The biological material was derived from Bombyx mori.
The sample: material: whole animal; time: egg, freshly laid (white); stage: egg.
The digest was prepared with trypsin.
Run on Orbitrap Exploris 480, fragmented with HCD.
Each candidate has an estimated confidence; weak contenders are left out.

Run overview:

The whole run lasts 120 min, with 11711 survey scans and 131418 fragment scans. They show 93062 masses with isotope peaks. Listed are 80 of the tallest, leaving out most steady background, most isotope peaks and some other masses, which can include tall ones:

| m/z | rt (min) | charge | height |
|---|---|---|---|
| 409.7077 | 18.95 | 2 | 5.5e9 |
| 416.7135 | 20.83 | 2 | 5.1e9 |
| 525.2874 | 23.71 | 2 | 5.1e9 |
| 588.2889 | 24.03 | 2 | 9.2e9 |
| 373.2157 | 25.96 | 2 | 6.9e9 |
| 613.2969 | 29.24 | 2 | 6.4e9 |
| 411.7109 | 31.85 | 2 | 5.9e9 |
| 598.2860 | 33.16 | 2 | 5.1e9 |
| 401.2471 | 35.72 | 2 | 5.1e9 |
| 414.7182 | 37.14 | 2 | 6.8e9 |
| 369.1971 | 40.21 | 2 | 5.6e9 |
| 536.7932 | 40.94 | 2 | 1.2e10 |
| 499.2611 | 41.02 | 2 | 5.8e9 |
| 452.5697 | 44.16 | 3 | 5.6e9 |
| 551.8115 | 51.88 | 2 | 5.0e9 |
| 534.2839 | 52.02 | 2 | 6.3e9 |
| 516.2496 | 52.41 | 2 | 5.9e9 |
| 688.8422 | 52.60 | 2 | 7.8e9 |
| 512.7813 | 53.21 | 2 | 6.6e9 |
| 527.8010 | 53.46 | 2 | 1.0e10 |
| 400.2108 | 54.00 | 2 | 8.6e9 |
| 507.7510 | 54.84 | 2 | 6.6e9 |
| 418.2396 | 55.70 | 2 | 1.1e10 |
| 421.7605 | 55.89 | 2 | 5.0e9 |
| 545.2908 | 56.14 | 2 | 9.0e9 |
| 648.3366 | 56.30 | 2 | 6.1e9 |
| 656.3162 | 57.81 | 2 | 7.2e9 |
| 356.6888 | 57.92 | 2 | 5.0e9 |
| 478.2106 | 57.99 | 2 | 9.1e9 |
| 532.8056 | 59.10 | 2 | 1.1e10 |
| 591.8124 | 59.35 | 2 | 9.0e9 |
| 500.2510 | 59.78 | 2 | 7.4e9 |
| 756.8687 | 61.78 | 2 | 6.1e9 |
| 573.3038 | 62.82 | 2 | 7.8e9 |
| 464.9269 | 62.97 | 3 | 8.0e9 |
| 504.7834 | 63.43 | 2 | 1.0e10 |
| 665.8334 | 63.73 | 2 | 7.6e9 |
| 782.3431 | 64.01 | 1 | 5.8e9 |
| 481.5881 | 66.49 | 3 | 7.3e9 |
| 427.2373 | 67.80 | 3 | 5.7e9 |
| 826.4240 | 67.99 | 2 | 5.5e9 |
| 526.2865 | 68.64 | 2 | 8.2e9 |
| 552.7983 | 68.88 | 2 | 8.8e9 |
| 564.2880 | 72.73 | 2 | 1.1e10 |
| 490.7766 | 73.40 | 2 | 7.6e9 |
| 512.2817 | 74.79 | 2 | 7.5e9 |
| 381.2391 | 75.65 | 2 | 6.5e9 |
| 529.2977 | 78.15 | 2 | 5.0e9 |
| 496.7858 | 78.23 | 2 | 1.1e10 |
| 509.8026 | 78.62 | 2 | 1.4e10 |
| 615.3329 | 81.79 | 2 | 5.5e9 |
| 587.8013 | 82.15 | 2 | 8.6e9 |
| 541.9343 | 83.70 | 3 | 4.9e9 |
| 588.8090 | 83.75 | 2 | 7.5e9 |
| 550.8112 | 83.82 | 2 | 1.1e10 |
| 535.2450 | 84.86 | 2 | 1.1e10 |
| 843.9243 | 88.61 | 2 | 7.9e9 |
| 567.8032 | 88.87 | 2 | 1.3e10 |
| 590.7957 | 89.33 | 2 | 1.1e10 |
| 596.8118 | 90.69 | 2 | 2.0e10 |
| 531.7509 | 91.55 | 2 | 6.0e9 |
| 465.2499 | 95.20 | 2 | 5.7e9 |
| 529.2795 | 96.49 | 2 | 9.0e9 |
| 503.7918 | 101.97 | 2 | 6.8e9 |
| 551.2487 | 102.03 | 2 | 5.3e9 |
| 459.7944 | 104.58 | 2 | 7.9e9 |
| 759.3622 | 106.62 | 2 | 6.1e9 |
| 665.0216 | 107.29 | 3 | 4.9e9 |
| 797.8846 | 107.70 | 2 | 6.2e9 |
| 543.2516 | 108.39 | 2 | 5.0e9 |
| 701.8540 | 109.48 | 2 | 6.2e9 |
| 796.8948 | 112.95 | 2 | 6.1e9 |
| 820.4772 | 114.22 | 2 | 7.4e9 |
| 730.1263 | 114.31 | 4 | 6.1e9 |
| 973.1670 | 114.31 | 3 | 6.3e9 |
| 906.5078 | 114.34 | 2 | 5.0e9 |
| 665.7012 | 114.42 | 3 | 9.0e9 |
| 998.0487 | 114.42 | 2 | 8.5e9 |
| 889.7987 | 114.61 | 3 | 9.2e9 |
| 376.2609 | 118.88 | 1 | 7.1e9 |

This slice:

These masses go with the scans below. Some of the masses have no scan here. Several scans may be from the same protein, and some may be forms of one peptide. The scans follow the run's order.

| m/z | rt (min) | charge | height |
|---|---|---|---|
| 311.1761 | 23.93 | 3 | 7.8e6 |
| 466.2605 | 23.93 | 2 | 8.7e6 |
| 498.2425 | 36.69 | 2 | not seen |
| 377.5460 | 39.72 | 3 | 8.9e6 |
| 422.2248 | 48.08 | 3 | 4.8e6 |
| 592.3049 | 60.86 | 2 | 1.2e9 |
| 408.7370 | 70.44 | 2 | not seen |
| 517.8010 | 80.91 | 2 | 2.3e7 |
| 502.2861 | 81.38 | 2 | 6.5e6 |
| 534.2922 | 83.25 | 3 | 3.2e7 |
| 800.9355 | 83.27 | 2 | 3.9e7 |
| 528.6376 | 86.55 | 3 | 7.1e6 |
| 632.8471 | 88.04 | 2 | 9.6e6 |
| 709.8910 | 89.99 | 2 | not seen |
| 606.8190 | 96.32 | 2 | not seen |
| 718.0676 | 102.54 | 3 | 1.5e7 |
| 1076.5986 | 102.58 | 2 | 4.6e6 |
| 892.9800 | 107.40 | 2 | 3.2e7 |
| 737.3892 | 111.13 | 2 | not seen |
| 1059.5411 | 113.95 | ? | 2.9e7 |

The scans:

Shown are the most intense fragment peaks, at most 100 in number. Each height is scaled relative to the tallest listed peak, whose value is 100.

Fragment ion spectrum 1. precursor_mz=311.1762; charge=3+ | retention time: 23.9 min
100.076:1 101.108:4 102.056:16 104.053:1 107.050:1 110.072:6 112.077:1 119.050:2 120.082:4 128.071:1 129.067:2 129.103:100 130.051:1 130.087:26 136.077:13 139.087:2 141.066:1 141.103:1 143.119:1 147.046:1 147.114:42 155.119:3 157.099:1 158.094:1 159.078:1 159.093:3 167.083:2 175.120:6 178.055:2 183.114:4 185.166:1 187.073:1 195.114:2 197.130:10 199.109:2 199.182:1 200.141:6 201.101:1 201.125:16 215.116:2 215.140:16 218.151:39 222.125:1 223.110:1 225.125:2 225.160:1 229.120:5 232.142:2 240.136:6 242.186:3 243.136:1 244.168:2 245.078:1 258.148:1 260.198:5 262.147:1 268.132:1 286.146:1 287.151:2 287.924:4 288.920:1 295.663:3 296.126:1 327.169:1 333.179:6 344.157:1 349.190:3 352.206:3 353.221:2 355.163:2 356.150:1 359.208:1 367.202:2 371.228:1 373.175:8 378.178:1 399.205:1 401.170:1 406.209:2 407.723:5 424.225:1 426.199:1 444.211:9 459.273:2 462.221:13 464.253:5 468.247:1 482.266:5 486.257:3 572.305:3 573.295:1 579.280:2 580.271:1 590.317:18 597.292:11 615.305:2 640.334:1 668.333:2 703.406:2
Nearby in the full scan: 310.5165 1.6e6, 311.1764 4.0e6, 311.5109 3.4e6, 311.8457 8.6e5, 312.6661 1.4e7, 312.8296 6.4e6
Assignment: VELKEDAK
Match confidence: very strong, 99%
Could also be: none close
Source protein: Cellular retinaldehyde-binding protein (732889, Q1HQ95)
Peak annotations:
  129.103 y_1-H2O
  147.114 y_1
  218.151 y_2
  130.087 y_1-NH3
  590.317 y_5
  102.056 immonium E
  201.125 a_2
  462.221 y_4
  444.211 y_4-H2O
  373.175 int KED
  333.179 y_3
  200.141 y_2-H2O
  407.723 y_7-H2O(2+)
  229.120 b_2
  101.108 immonium K
  352.206 y_6(2+)
  486.257 int LKED
  572.305 y_5-H2O
  295.663 y_5(2+)
  703.406 y_6
  355.163 int KED-H2O
  287.151 y_5-NH3(2+)
  573.295 y_5-NH3

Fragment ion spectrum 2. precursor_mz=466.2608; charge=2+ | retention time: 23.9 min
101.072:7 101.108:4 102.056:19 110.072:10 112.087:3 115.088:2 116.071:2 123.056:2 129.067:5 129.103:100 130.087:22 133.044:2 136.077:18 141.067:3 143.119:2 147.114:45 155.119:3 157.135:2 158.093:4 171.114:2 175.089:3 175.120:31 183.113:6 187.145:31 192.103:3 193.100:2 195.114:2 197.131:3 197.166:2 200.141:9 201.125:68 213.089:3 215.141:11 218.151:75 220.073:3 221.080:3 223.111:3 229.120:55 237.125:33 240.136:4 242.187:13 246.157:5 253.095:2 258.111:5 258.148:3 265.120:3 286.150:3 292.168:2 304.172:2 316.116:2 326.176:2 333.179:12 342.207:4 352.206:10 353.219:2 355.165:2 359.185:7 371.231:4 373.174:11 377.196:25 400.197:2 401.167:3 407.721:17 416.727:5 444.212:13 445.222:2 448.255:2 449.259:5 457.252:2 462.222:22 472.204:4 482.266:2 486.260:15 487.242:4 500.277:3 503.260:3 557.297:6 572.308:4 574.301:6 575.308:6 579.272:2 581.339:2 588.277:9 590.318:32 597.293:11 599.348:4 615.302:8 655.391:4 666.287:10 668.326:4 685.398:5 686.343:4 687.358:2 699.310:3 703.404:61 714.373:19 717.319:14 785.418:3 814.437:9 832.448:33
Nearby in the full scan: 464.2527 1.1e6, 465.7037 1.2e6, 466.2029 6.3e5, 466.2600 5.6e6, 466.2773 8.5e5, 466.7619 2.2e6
Same neutral mass as scan 1, in a different charge state and at about the same time. The peaks in common include that scan's b_2, y_1, y_2, y_3, y_4, y_5, y_6 and y_6(2+).
Assignment: VELKEDAK
Match confidence: very strong, 99%
Could also be: none close
Source protein: Cellular retinaldehyde-binding protein (732889, Q1HQ95)
Peak annotations:
  129.103 y_1-H2O
  218.151 y_2
  201.125 a_2
  703.404 y_6
  229.120 b_2
  147.114 y_1
  832.448 y_7
  590.318 y_5
  130.087 y_1-NH3
  462.222 y_4
  714.373 b_6
  102.056 immonium E
  407.721 y_7-H2O(2+)
  486.260 int LKED
  444.212 y_4-H2O
  242.187 int LK
  333.179 y_3
  373.174 int KED
  352.206 y_6(2+)
  200.141 y_2-H2O
  814.437 y_7-H2O
  685.398 y_6-H2O
  416.727 y_7(2+)
  240.136 int KE-H2O
  599.348 b_5
  101.108 immonium K
  572.308 y_5-H2O
  371.231 int ELK
  342.207 b_3
  258.148 int KE
  785.418 b_7
  500.277 int ELKE
  457.252 parent-H2O(2+)
  581.339 b_5-H2O
  316.116 int EDA
  353.219 int ELK-H2O
  355.165 int KED-H2O

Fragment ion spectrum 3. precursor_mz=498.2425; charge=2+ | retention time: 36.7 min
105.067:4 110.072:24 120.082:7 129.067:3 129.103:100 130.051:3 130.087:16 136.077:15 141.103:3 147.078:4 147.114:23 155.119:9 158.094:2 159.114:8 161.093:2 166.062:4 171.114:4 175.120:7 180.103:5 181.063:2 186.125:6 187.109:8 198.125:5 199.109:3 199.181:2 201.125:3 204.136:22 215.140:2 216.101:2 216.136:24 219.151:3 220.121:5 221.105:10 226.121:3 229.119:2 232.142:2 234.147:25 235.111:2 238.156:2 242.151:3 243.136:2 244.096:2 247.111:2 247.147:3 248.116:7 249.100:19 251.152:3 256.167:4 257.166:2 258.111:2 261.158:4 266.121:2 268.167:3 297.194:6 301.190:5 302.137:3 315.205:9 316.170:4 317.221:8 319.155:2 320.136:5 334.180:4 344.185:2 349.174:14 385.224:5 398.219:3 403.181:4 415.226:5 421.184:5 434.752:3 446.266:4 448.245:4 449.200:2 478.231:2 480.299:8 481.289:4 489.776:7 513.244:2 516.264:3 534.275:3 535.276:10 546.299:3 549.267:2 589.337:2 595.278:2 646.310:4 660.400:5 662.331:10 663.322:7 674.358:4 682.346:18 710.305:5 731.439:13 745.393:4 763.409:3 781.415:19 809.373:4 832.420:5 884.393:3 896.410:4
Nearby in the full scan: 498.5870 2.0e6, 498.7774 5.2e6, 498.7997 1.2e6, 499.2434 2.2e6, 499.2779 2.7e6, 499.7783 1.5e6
Assignment: VSVDVM(ox)SDK
Match confidence: strong, 90%
Could also be: none close
Source protein: Uncharacterized protein (A0A8R2AQY1)
Peak annotations:
  129.103 y_1-H2O
  147.114 y_1
  130.087 y_1-NH3
  349.174 y_3
  159.114 a_2
  187.109 b_2
  710.305 y_6
  896.410 y_8
  646.310 y_6-CH4SO
  809.373 y_7
  268.167 b_3-H2O
  595.278 y_5
Probably mixed in: SKVFSVDSK (2+, m/z 498.77): b_2 216.136, y_2 234.147, b_3 315.205, y_4 448.245, y_5 535.276, y_6 682.346, b_7 763.409, y_7 781.415

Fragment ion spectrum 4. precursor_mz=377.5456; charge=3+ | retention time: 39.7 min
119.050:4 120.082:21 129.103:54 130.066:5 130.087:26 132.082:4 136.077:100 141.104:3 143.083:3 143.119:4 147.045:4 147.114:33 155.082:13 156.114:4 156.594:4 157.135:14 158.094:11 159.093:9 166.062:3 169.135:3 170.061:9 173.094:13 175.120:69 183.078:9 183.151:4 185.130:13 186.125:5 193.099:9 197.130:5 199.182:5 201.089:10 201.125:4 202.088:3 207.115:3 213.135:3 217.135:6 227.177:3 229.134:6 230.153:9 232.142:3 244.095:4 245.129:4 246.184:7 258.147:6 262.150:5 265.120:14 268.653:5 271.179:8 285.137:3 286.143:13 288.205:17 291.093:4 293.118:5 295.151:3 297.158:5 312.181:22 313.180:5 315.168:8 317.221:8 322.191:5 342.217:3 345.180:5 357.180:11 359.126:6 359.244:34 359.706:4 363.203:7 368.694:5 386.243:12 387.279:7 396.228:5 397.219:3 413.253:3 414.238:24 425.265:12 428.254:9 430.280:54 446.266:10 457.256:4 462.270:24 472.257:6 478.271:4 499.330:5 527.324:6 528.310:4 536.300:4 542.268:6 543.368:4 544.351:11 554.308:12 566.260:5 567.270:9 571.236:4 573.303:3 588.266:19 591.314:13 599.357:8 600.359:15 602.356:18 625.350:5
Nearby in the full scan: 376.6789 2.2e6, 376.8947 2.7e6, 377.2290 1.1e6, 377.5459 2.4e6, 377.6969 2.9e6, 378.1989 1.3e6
Assignment: TKDQDLAAIR
Match confidence: very strong, 99%
Could also be: none close
Source protein: Cellular retinaldehyde-binding protein (732889, Q1HQ95)
Peak annotations:
  175.120 y_1
  430.280 y_4
  359.244 y_3
  588.266 b_5
  288.205 y_2
  173.094 b_3(2+)
  158.094 y_1-NH3
  357.180 int QDL
  230.153 b_2
  271.179 y_2-NH3
  345.180 b_3
  543.368 y_5
  571.236 b_5-NH3
  413.253 y_4-NH3
  342.217 y_3-NH3

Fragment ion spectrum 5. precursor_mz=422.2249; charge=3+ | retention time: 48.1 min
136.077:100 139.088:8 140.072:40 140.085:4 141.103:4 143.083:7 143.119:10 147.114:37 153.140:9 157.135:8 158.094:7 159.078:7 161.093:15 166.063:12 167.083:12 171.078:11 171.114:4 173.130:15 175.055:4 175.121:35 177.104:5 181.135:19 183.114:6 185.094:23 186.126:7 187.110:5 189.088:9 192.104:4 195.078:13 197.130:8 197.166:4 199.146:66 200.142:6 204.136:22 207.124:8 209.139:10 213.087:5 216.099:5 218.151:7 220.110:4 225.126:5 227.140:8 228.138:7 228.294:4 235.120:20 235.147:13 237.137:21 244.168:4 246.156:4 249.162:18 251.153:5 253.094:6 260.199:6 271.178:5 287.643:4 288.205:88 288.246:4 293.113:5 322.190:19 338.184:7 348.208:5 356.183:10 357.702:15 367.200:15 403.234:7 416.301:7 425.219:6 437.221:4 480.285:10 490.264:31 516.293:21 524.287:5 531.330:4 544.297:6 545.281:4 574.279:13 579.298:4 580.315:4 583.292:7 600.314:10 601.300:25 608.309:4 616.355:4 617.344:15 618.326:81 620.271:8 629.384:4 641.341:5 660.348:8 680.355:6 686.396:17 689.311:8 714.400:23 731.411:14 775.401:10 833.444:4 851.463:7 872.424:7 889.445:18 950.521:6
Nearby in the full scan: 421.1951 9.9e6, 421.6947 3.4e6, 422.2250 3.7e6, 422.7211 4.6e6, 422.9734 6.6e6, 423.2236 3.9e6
Assignment: VYLNDEDKLR
Match confidence: very strong, 99%
Could also be: none close
Source protein: Uncharacterized protein (A0A8R2AQY1)
Peak annotations:
  136.077 immonium Y
  288.205 y_2
  175.121 y_1
  490.264 b_4
  889.445 y_7
  235.147 a_2
  775.401 y_6
  416.301 y_3
  158.094 y_1-NH3
  872.424 y_7-NH3
  200.142 y_3-NH3(2+)
  271.178 y_2-NH3
  531.330 y_4

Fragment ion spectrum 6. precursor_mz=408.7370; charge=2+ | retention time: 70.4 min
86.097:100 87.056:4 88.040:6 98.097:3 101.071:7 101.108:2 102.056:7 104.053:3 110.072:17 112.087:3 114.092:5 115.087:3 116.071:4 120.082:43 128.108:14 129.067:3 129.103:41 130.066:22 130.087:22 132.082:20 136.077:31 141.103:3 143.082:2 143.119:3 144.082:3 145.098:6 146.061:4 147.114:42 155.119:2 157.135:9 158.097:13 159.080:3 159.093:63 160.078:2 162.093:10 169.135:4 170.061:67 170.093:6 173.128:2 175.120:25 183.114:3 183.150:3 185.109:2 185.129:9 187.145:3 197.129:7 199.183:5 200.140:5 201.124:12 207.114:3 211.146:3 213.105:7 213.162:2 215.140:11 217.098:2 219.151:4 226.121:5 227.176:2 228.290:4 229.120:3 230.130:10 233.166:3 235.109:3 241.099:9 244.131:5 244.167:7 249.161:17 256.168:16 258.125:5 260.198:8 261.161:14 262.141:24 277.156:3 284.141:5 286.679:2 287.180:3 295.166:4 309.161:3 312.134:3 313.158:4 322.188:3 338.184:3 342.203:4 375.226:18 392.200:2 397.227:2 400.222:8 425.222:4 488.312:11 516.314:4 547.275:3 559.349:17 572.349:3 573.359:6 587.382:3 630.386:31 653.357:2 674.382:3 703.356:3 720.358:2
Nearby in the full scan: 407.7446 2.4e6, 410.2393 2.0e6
Assignment: WAALLDK
Match confidence: very strong, 99%
Could also be: none close
Source protein: Uncharacterized protein (A0A8R2AQY1)
Peak annotations:
  86.097 immonium L/I
  159.093 immonium W
  147.114 y_1
  129.103 y_1-H2O
  630.386 y_6
  262.141 y_2
  130.087 y_1-NH3
  375.226 y_3
  559.349 y_5
  256.168 int AAL
  488.312 y_4
  230.130 a_2
  400.222 parent-NH3(2+)
  88.040 immonium D
  258.125 b_2
  244.131 y_2-H2O
  342.203 int LLD
  101.108 immonium K

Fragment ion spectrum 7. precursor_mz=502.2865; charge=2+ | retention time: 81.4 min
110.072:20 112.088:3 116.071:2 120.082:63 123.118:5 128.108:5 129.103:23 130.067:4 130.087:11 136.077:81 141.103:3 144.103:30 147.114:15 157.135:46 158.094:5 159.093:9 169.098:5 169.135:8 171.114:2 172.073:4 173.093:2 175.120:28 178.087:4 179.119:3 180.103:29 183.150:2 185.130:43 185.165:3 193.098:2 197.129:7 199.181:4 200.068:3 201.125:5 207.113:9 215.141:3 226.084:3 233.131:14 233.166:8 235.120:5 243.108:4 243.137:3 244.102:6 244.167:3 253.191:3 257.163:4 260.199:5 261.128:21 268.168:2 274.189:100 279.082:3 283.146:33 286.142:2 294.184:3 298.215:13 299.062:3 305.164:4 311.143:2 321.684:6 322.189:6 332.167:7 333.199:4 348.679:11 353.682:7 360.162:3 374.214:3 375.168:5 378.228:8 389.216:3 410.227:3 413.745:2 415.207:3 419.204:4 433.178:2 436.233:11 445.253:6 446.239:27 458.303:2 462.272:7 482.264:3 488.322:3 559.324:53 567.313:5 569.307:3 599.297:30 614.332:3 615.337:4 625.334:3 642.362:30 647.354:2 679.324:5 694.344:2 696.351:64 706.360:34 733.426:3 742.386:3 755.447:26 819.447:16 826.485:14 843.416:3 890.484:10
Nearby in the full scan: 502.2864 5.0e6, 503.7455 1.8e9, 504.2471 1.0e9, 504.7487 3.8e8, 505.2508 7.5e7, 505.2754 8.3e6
Assignment: LALM(ox)IGDVR
Match confidence: very strong, 99%
Could also be: none close
Source protein: Cellular retinaldehyde-binding protein (732889, Q1HQ95)
Peak annotations:
  274.189 y_2
  559.324 y_5
  157.135 a_2
  185.130 b_2
  706.360 y_6
  642.362 y_6-CH4SO
  175.120 y_1
  446.239 y_4
  755.447 y_7-CH4SO
  819.447 y_7
  826.485 y_8-CH4SO
  298.215 b_3
  890.484 y_8
  378.228 y_7-CH4SO(2+)
  332.167 int ALM(ox)
  353.682 y_6(2+)
  445.253 b_4
  321.684 y_6-CH4SO(2+)
  158.094 y_1-NH3
  257.163 y_2-NH3
  112.088 immonium R-NH3
  374.214 int LM(ox)I
  389.216 y_3
  410.227 y_7(2+)
  433.178 int M(ox)IGD
  286.142 int IGD

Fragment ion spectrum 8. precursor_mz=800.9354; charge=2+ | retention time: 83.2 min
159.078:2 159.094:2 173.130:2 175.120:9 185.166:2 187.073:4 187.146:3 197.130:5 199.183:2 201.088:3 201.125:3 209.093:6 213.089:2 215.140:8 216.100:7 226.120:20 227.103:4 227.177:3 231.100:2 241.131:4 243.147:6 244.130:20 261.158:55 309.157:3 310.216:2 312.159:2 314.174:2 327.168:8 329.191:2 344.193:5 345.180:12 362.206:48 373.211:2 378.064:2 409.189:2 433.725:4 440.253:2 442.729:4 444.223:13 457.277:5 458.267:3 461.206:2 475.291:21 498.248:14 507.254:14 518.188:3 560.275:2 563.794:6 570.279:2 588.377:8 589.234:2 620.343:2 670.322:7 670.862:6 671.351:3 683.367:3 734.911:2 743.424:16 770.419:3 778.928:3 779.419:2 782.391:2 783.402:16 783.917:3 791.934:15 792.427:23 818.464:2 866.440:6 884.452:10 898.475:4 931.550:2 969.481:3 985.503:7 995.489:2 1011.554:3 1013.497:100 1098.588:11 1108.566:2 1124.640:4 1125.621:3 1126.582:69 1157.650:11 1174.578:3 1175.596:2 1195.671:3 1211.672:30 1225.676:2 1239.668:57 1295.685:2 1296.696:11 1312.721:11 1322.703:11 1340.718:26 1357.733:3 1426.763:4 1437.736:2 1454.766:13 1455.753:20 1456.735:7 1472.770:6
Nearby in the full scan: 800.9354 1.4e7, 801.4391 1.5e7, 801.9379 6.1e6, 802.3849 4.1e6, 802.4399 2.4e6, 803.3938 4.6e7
Assignment: DATRPELTEILTNK
Match confidence: very strong, 99%
Could also be: none close
Source protein: Cellular retinaldehyde-binding protein (732889, Q1HQ95)
Peak annotations:
  1013.497 b_9
  1126.582 b_10
  1239.668 b_11
  261.158 y_2
  362.206 y_3
  1211.672 a_11
  1340.718 b_12
  792.427 parent-NH3(2+)
  475.291 y_4
  244.130 y_2-NH3
  743.424 y_13(2+)
  783.402 b_7
  791.934 parent-H2O(2+)
  498.248 b_9-H2O(2+)
  507.254 b_9(2+)
  444.223 b_4
  1454.766 b_13
  345.180 y_3-NH3
  1098.588 a_10
  1322.703 b_12-H2O
  1312.721 a_12
  1157.650 y_10
  884.452 b_8
  588.377 y_5
  215.140 int LT
  216.100 int TN
  670.322 b_6
  985.503 a_9
  243.147 y_2-H2O
  670.862 b_12(2+)
  209.093 int PE-H2O
  866.440 b_8-H2O
  563.794 b_10(2+)
  197.130 int LT-H2O
  344.193 y_3-H2O
  457.277 y_4-H2O
  433.725 b_8-H2O(2+)
  1426.763 a_13
  442.729 b_8(2+)
  187.073 b_2
  227.103 int PE
  227.177 int IL
  458.267 y_4-NH3
  187.146 int LT-CO
  683.367 int PELTEI
  199.183 int IL-CO
  1108.566 b_10-H2O
  159.078 a_2
  995.489 b_9-H2O
  818.464 y_7
  1437.736 b_13-NH3
  734.911 y_13-NH3(2+)
  570.279 int PELTE
  620.343 b_11(2+)
  931.550 y_8
  231.100 int TE
  213.089 int TE-H2O

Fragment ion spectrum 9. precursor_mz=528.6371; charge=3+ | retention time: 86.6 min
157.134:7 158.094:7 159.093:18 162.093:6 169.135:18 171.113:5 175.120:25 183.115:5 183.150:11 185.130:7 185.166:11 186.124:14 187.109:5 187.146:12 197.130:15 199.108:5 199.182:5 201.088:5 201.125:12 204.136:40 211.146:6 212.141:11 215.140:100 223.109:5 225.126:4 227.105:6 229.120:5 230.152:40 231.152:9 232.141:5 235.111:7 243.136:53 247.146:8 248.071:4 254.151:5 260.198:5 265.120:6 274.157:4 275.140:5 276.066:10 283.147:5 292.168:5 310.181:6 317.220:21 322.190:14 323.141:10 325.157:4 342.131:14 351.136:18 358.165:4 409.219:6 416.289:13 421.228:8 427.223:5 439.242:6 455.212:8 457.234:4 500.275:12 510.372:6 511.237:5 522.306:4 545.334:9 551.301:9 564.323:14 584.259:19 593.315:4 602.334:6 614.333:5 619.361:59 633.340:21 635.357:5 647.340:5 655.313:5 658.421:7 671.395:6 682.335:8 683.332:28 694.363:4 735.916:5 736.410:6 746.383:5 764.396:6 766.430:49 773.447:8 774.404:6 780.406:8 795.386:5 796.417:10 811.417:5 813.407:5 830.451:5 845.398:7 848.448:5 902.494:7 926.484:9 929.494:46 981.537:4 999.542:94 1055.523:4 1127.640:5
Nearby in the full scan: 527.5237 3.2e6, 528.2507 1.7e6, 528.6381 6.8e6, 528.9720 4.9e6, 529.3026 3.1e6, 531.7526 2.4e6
Assignment: LELTKPEDIEVLGK
Match confidence: very strong, 99%
Could also be: none close
Source protein: Uncharacterized protein (A0A8R2AQY1)
Peak annotations:
  215.140 a_2
  999.542 y_9
  243.136 b_2
  204.136 y_2
  683.332 int PEDIEV
  317.220 y_3
  584.259 int PEDIE
  342.131 int PED
  564.323 y_10(2+)
  186.124 y_2-H2O
  416.289 y_4
  500.275 y_9(2+)
  545.334 y_5
  926.484 b_8
  773.447 y_7
  658.421 y_6
  902.494 y_8
  671.395 y_12(2+)
  735.916 y_13(2+)
  1127.640 y_10
  187.109 y_2-NH3
  457.234 int DIEV
  981.537 y_9-H2O
  358.165 int EDI
  225.126 b_2-H2O
Probably mixed in: KYFPLSFR (2+, m/z 529.30): y_1 175.120, b_2 292.168, y_2 322.190, y_3 409.219, y_4 522.306, y_5 619.361, b_6 736.410, y_6 766.430, y_7 929.494

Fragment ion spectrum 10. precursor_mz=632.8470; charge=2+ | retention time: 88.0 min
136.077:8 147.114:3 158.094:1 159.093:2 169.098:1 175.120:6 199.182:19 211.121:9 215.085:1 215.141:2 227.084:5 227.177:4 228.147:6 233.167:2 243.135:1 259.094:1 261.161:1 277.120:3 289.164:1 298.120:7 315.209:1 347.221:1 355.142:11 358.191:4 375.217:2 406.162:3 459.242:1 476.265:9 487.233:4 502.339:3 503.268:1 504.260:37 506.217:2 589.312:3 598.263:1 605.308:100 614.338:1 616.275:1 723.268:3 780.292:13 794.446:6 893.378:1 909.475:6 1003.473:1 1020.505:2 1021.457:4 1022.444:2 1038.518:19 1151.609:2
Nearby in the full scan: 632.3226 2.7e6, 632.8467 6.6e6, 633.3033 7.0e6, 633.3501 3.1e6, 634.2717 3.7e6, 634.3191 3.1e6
Assignment: LIEDYETIIR
Match confidence: very strong, 99%
Could also be: none close
Source protein: Uncharacterized protein (A0A8R2AQY1)
Peak annotations:
  1038.518 y_8
  199.182 a_2
  136.077 immonium Y
  794.446 y_6
  175.120 y_1
  909.475 y_7
  227.177 b_2
  502.339 y_4
  1020.505 y_8-H2O
  1151.609 y_9
  158.094 y_1-NH3

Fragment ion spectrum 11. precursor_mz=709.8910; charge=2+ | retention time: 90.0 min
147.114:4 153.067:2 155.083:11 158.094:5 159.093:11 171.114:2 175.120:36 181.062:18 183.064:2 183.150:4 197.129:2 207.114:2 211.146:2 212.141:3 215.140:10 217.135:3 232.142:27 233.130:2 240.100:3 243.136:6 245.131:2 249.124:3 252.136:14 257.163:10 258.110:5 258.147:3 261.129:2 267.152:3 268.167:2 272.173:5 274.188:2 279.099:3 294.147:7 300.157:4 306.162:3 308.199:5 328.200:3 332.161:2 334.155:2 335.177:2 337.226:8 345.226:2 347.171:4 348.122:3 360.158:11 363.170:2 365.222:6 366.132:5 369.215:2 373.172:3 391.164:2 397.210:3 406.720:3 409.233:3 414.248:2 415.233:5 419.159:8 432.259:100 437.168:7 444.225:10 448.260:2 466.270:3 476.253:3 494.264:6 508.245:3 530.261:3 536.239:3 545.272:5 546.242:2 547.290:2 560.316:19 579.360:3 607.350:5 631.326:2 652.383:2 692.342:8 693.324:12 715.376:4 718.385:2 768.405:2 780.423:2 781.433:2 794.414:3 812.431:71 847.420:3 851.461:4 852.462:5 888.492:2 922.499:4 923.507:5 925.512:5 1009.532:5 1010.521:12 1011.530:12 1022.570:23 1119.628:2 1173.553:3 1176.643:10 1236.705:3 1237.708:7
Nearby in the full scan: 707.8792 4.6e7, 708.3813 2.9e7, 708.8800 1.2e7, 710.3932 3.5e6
Assignment: IEGPPLPGITPN(deam)GR
Match confidence: very strong, 99%
Could also be: none close
Source protein: Cellular retinaldehyde-binding protein (732889, Q1HQ95)
Peak annotations:
  812.431 y_8
  175.120 y_1
  232.142 y_2
  1022.570 y_10
  560.316 y_11(2+)
  252.136 int GPP
  1176.643 y_12
  444.225 y_4
  215.140 a_2
  365.222 int GPPL
  494.264 b_5
  243.136 b_2
  158.094 y_1-NH3
  607.350 b_6
  925.512 y_9
  545.272 y_5
  308.199 int PPL
  347.171 y_3
  300.157 b_3
  715.376 y_7
  476.253 b_5-H2O
  406.720 y_8(2+)
  466.270 a_5
  397.210 b_4
  794.414 y_8-H2O
  268.167 int LPG
  1119.628 y_11
  369.215 a_4

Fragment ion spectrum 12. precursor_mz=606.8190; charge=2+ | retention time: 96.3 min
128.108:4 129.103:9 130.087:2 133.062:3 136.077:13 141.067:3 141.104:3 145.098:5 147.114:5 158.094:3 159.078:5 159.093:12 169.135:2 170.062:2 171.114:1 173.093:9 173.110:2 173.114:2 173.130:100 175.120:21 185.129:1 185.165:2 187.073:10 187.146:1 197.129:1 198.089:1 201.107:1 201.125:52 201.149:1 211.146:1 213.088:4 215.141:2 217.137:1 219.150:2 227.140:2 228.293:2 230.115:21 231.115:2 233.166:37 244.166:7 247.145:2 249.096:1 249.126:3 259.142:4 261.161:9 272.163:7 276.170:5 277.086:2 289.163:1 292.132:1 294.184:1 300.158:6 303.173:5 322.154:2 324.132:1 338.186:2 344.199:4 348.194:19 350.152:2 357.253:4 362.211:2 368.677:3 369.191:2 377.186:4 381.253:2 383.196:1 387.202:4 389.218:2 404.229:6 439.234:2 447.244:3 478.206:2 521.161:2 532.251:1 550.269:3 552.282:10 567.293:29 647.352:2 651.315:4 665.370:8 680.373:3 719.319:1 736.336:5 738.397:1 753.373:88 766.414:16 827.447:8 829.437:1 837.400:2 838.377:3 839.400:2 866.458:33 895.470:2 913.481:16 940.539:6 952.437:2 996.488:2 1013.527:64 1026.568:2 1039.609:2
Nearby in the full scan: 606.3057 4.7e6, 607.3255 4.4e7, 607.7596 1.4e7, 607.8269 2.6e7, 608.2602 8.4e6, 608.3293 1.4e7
Assignment: GEIFTLYVDR
Match confidence: very strong, 99%
Could also be: none close
Source protein: Uncharacterized protein (A0A8R2AQY1)
Peak annotations:
  175.120 y_1
  913.481 y_7
  766.414 y_6
  136.077 immonium Y
  552.282 y_4
  187.073 b_2
  665.370 y_5
  272.163 a_3
  300.158 b_3
  159.078 a_2
  158.094 y_1-NH3
  647.352 y_5-H2O
  389.218 y_3
  895.470 y_7-H2O
  1026.568 y_8
Probably mixed in: TVFIWYQTR (2+, m/z 607.32): b_2 201.125, y_2 276.170, b_3 348.194, y_3 404.229, y_4 567.293, y_5 753.373, y_6 866.458, y_7 1013.527

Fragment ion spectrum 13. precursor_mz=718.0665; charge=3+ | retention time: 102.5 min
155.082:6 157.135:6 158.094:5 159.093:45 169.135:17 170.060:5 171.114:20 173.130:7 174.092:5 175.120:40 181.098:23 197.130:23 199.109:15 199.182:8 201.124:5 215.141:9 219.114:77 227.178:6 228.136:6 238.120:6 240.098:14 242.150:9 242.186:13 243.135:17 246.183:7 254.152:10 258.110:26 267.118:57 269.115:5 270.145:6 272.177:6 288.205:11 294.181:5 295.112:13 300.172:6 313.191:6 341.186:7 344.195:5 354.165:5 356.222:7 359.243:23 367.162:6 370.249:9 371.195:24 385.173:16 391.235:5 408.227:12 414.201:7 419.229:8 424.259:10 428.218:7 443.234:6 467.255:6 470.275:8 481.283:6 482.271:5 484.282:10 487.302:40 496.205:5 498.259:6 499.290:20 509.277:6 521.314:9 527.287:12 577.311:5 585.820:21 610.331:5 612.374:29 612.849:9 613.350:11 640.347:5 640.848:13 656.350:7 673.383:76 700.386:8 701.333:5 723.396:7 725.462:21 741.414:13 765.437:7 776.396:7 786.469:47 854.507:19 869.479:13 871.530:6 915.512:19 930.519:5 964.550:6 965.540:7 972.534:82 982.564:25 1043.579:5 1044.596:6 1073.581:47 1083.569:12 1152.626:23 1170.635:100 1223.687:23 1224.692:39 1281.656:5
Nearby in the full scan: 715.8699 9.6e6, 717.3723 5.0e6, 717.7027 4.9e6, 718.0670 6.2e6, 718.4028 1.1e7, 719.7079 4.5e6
Assignment: IKQELLEQPTGELWQAIR
Match confidence: very strong, 99%
Could also be: none close
Source protein: Cellular retinaldehyde-binding protein (732889, Q1HQ95)
Peak annotations:
  1170.635 y_10
  972.534 y_8
  673.383 y_5
  786.469 y_6
  1073.581 y_9
  159.093 immonium W
  175.120 y_1
  487.302 y_4
  612.374 b_5
  258.110 int QE
  982.564 b_8
  371.195 int QEL
  1152.626 y_10-H2O
  181.098 int PT-H2O
  359.243 y_3
  725.462 b_6
  585.820 y_10(2+)
  499.290 b_4
  171.114 int PT-CO
  915.512 y_7
  854.507 b_7
  243.135 int EL
  385.173 int PTGE
  199.109 int PT
  240.098 int QE-H2O
  640.848 y_11-H2O(2+)
  242.186 b_2
  288.205 y_2
  484.282 int QELL
  370.249 b_3
  215.141 int EL-CO
  470.275 y_4-NH3
  199.182 int LL-CO
  965.540 b_8-NH3
  356.222 int ELL
  964.550 b_8-H2O
  227.178 int LL
  481.283 b_4-H2O
  498.259 int PTGEL
  313.191 int QAI
  300.172 int LW
  272.177 int LW-CO
  158.094 y_1-NH3
  577.311 y_10-NH3(2+)

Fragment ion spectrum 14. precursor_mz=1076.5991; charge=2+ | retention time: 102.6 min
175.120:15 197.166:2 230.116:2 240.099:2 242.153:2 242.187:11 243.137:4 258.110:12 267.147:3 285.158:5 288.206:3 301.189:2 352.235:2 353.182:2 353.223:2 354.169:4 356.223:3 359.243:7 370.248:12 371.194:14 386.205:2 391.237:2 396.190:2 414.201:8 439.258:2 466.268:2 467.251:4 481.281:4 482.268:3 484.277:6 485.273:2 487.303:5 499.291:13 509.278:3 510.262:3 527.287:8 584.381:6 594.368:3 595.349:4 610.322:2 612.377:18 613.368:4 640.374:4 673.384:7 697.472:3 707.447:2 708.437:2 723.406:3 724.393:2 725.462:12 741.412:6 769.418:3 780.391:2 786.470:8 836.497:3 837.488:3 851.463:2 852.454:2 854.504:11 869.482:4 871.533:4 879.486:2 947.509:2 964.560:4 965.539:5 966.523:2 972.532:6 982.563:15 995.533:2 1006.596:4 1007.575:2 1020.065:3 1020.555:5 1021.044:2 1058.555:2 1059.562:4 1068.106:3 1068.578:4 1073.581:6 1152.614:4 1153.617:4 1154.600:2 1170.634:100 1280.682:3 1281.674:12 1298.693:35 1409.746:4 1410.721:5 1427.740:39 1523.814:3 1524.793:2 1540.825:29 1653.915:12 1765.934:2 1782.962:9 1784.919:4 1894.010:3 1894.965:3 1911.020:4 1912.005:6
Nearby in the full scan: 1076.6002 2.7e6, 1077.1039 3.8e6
The same neutral mass as scan 13, in a different charge state and at about the same time. The peaks in common include scan 13's y_2, y_3, y_4, y_5, y_6, y_8, y_9 and y_10.
Assignment: IKQELLEQPTGELWQAIR
Match confidence: very strong, 99%
Could also be: none close
Source protein: Cellular retinaldehyde-binding protein (732889, Q1HQ95)
Peak annotations:
  1170.634 y_10
  1427.740 y_12
  1298.693 y_11
  1540.825 y_13
  612.377 b_5
  175.120 y_1
  982.563 b_8
  371.194 int QEL
  499.291 b_4
  1653.915 y_14
  370.248 b_3
  258.110 int QE
  725.462 b_6
  1281.674 y_11-NH3
  242.187 b_2
  854.504 b_7
  1782.962 y_15
  786.470 y_6
  359.243 y_3
  673.384 y_5
  484.277 int QELL
  972.532 y_8
  1073.581 y_9
  584.381 a_5
  1410.721 y_12-NH3
  487.303 y_4
  965.539 b_8-NH3
  595.349 b_5-NH3
  1911.020 y_16
  1153.617 y_10-NH3
  243.137 int EL
  964.560 b_8-H2O
  1152.614 y_10-H2O
  481.281 b_4-H2O
  1280.682 y_11-H2O
  482.268 b_4-NH3
  594.368 b_5-H2O
  288.206 y_2
  1020.065 y_17(2+)
  836.497 b_7-H2O
  356.223 int ELL
  837.488 b_7-NH3
  353.223 b_3-NH3
  386.205 int KQE
  1765.934 y_15-NH3
  707.447 b_6-H2O
  352.235 b_3-H2O
  230.116 int QE-CO
  240.099 int QE-H2O
  708.437 b_6-NH3

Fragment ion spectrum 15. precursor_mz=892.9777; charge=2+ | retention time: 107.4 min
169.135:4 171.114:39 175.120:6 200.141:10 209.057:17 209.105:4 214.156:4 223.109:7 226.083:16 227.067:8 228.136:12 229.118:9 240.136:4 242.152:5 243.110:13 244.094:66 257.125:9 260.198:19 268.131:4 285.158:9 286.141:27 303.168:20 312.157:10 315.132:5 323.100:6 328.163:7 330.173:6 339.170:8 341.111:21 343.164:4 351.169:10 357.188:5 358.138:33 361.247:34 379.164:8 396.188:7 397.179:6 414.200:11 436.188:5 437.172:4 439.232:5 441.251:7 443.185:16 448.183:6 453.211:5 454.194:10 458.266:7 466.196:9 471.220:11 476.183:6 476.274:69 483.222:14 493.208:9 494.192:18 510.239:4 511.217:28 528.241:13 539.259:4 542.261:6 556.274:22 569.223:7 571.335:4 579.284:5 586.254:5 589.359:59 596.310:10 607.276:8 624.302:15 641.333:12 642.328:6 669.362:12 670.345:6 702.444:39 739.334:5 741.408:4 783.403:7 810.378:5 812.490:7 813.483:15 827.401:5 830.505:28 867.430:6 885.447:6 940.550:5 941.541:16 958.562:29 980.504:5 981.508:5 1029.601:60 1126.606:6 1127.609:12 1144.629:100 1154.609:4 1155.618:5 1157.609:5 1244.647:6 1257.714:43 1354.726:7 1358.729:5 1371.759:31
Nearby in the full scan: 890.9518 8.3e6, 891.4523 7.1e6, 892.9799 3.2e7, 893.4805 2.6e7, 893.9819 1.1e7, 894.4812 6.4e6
Assignment: GIDQNLDAQQIIDTLK
Match confidence: very strong, 99%
Could also be: none close
Source protein: Cellular retinaldehyde-binding protein (732889, Q1HQ95)
Peak annotations:
  1144.629 y_10
  476.274 y_4
  244.094 int DQ
  1029.601 y_9
  589.359 y_5
  1257.714 y_11
  171.114 b_2
  702.444 y_6
  361.247 y_3
  358.138 int DQN
  1371.759 y_12
  958.562 y_8
  511.217 b_5-NH3
  830.505 y_7
  286.141 b_3
  260.198 y_2
  941.541 y_8-NH3
  813.483 y_7-NH3
  624.302 b_6-NH3
  528.241 b_5
  243.110 int QN
  228.136 int NL
  641.333 b_6
  1127.609 y_10-NH3
  414.200 b_4
  471.220 int IDQN
  200.141 int NL-CO
  257.125 int QQ
  229.118 int ID
  1354.726 y_12-NH3
  441.251 int AQQI
  396.188 b_4-H2O
  812.490 y_7-H2O
  458.266 y_4-H2O
  328.163 int AQQ
  397.179 b_4-NH3
  739.334 b_7-NH3
  242.152 int QI
  315.132 int DAQ
  827.401 b_8
  940.550 y_8-H2O
  268.131 b_3-H2O
  214.156 int QI-CO
  343.164 int NLD
  510.239 b_5-H2O
  741.408 y_13-H2O(2+)

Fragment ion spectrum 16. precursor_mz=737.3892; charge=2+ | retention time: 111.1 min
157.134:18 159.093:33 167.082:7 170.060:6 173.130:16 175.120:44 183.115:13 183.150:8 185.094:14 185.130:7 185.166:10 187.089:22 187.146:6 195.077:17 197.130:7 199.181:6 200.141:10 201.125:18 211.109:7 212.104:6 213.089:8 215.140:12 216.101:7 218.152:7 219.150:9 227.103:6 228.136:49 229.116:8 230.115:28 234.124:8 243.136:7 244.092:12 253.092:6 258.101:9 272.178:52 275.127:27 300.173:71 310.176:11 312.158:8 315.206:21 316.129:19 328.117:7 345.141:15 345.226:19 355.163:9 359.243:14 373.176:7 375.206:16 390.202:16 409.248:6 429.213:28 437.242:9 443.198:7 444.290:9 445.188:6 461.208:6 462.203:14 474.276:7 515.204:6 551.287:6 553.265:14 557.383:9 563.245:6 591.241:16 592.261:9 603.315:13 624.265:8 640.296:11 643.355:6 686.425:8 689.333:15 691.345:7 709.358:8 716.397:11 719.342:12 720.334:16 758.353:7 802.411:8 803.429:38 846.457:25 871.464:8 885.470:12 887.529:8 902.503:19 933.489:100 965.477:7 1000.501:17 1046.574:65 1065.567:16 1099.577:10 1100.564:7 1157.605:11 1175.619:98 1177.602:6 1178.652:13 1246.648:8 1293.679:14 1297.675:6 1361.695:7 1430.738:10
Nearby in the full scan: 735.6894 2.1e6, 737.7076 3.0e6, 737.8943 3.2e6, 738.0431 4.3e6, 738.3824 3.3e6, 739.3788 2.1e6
Assignment: INFVEIDSFVYK
Match confidence: strong, 90%
Could also be: none close
Source protein: Uncharacterized protein (A0A8R2AQY1)
Peak annotations:
  228.136 b_2
  1000.501 y_8
  375.206 b_3
  603.315 b_5
  310.176 y_2
  716.397 b_6
  1099.577 y_9
  200.141 a_2
  1246.648 y_10
  871.464 y_7
  474.276 b_4
  211.109 b_2-NH3
  409.248 y_3
  643.355 y_5
Probably mixed in: TQDPPIEHDLYVSLEDIAR (3+, m/z 737.71): y_1 175.120, b_2 230.115, b_3 345.141, y_3 359.243, y_7 803.429, y_8 902.503, y_9 1065.567, y_10 1178.652, y_11 1293.679, y_12 1430.738

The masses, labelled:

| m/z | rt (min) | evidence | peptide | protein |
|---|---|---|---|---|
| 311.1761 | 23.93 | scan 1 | VELKEDAK | Cellular retinaldehyde-binding protein (Q1HQ95) |
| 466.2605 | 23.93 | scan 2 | VELKEDAK | Cellular retinaldehyde-binding protein (Q1HQ95) |
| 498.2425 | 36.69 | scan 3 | VSVDVM(ox)SDK | Uncharacterized protein (A0A8R2AQY1) |
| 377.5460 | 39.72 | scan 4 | TKDQDLAAIR | Cellular retinaldehyde-binding protein (Q1HQ95) |
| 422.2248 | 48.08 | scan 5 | VYLNDEDKLR | Uncharacterized protein (A0A8R2AQY1) |
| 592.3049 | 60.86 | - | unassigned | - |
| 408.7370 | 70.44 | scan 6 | WAALLDK | Uncharacterized protein (A0A8R2AQY1) |
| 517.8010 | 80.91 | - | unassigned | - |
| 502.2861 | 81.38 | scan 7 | LALM(ox)IGDVR | Cellular retinaldehyde-binding protein (Q1HQ95) |
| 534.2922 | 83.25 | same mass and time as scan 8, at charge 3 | DATRPELTEILTNK | Cellular retinaldehyde-binding protein (Q1HQ95) |
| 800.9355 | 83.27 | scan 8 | DATRPELTEILTNK | Cellular retinaldehyde-binding protein (Q1HQ95) |
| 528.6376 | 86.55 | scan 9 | LELTKPEDIEVLGK | Uncharacterized protein (A0A8R2AQY1) |
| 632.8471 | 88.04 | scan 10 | LIEDYETIIR | Uncharacterized protein (A0A8R2AQY1) |
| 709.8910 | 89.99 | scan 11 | IEGPPLPGITPN(deam)GR | Cellular retinaldehyde-binding protein (Q1HQ95) |
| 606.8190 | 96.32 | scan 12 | GEIFTLYVDR | Uncharacterized protein (A0A8R2AQY1) |
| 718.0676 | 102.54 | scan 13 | IKQELLEQPTGELWQAIR | Cellular retinaldehyde-binding protein (Q1HQ95) |
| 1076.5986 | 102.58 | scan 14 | IKQELLEQPTGELWQAIR | Cellular retinaldehyde-binding protein (Q1HQ95) |
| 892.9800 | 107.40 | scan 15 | GIDQNLDAQQIIDTLK | Cellular retinaldehyde-binding protein (Q1HQ95) |
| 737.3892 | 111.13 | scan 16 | INFVEIDSFVYK | Uncharacterized protein (A0A8R2AQY1) |
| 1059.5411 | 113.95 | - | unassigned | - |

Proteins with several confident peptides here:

- Scans 1, 2, 4, 7, 8, 11, 13, 14 and 15: 7 peptides of Cellular retinaldehyde-binding protein (732889, Q1HQ95). These scans cover residues 3-38, 92-119 and 126-150 of its 312 residues.
- Scans 3, 5, 6, 9, 10, 12 and 16: 7 peptides of Uncharacterized protein (A0A8R2AQY1). These scans cover residues 89-98, 213-222, 327-336, 351-364, 509-517, 545-556 and 656-662 of its 743 residues.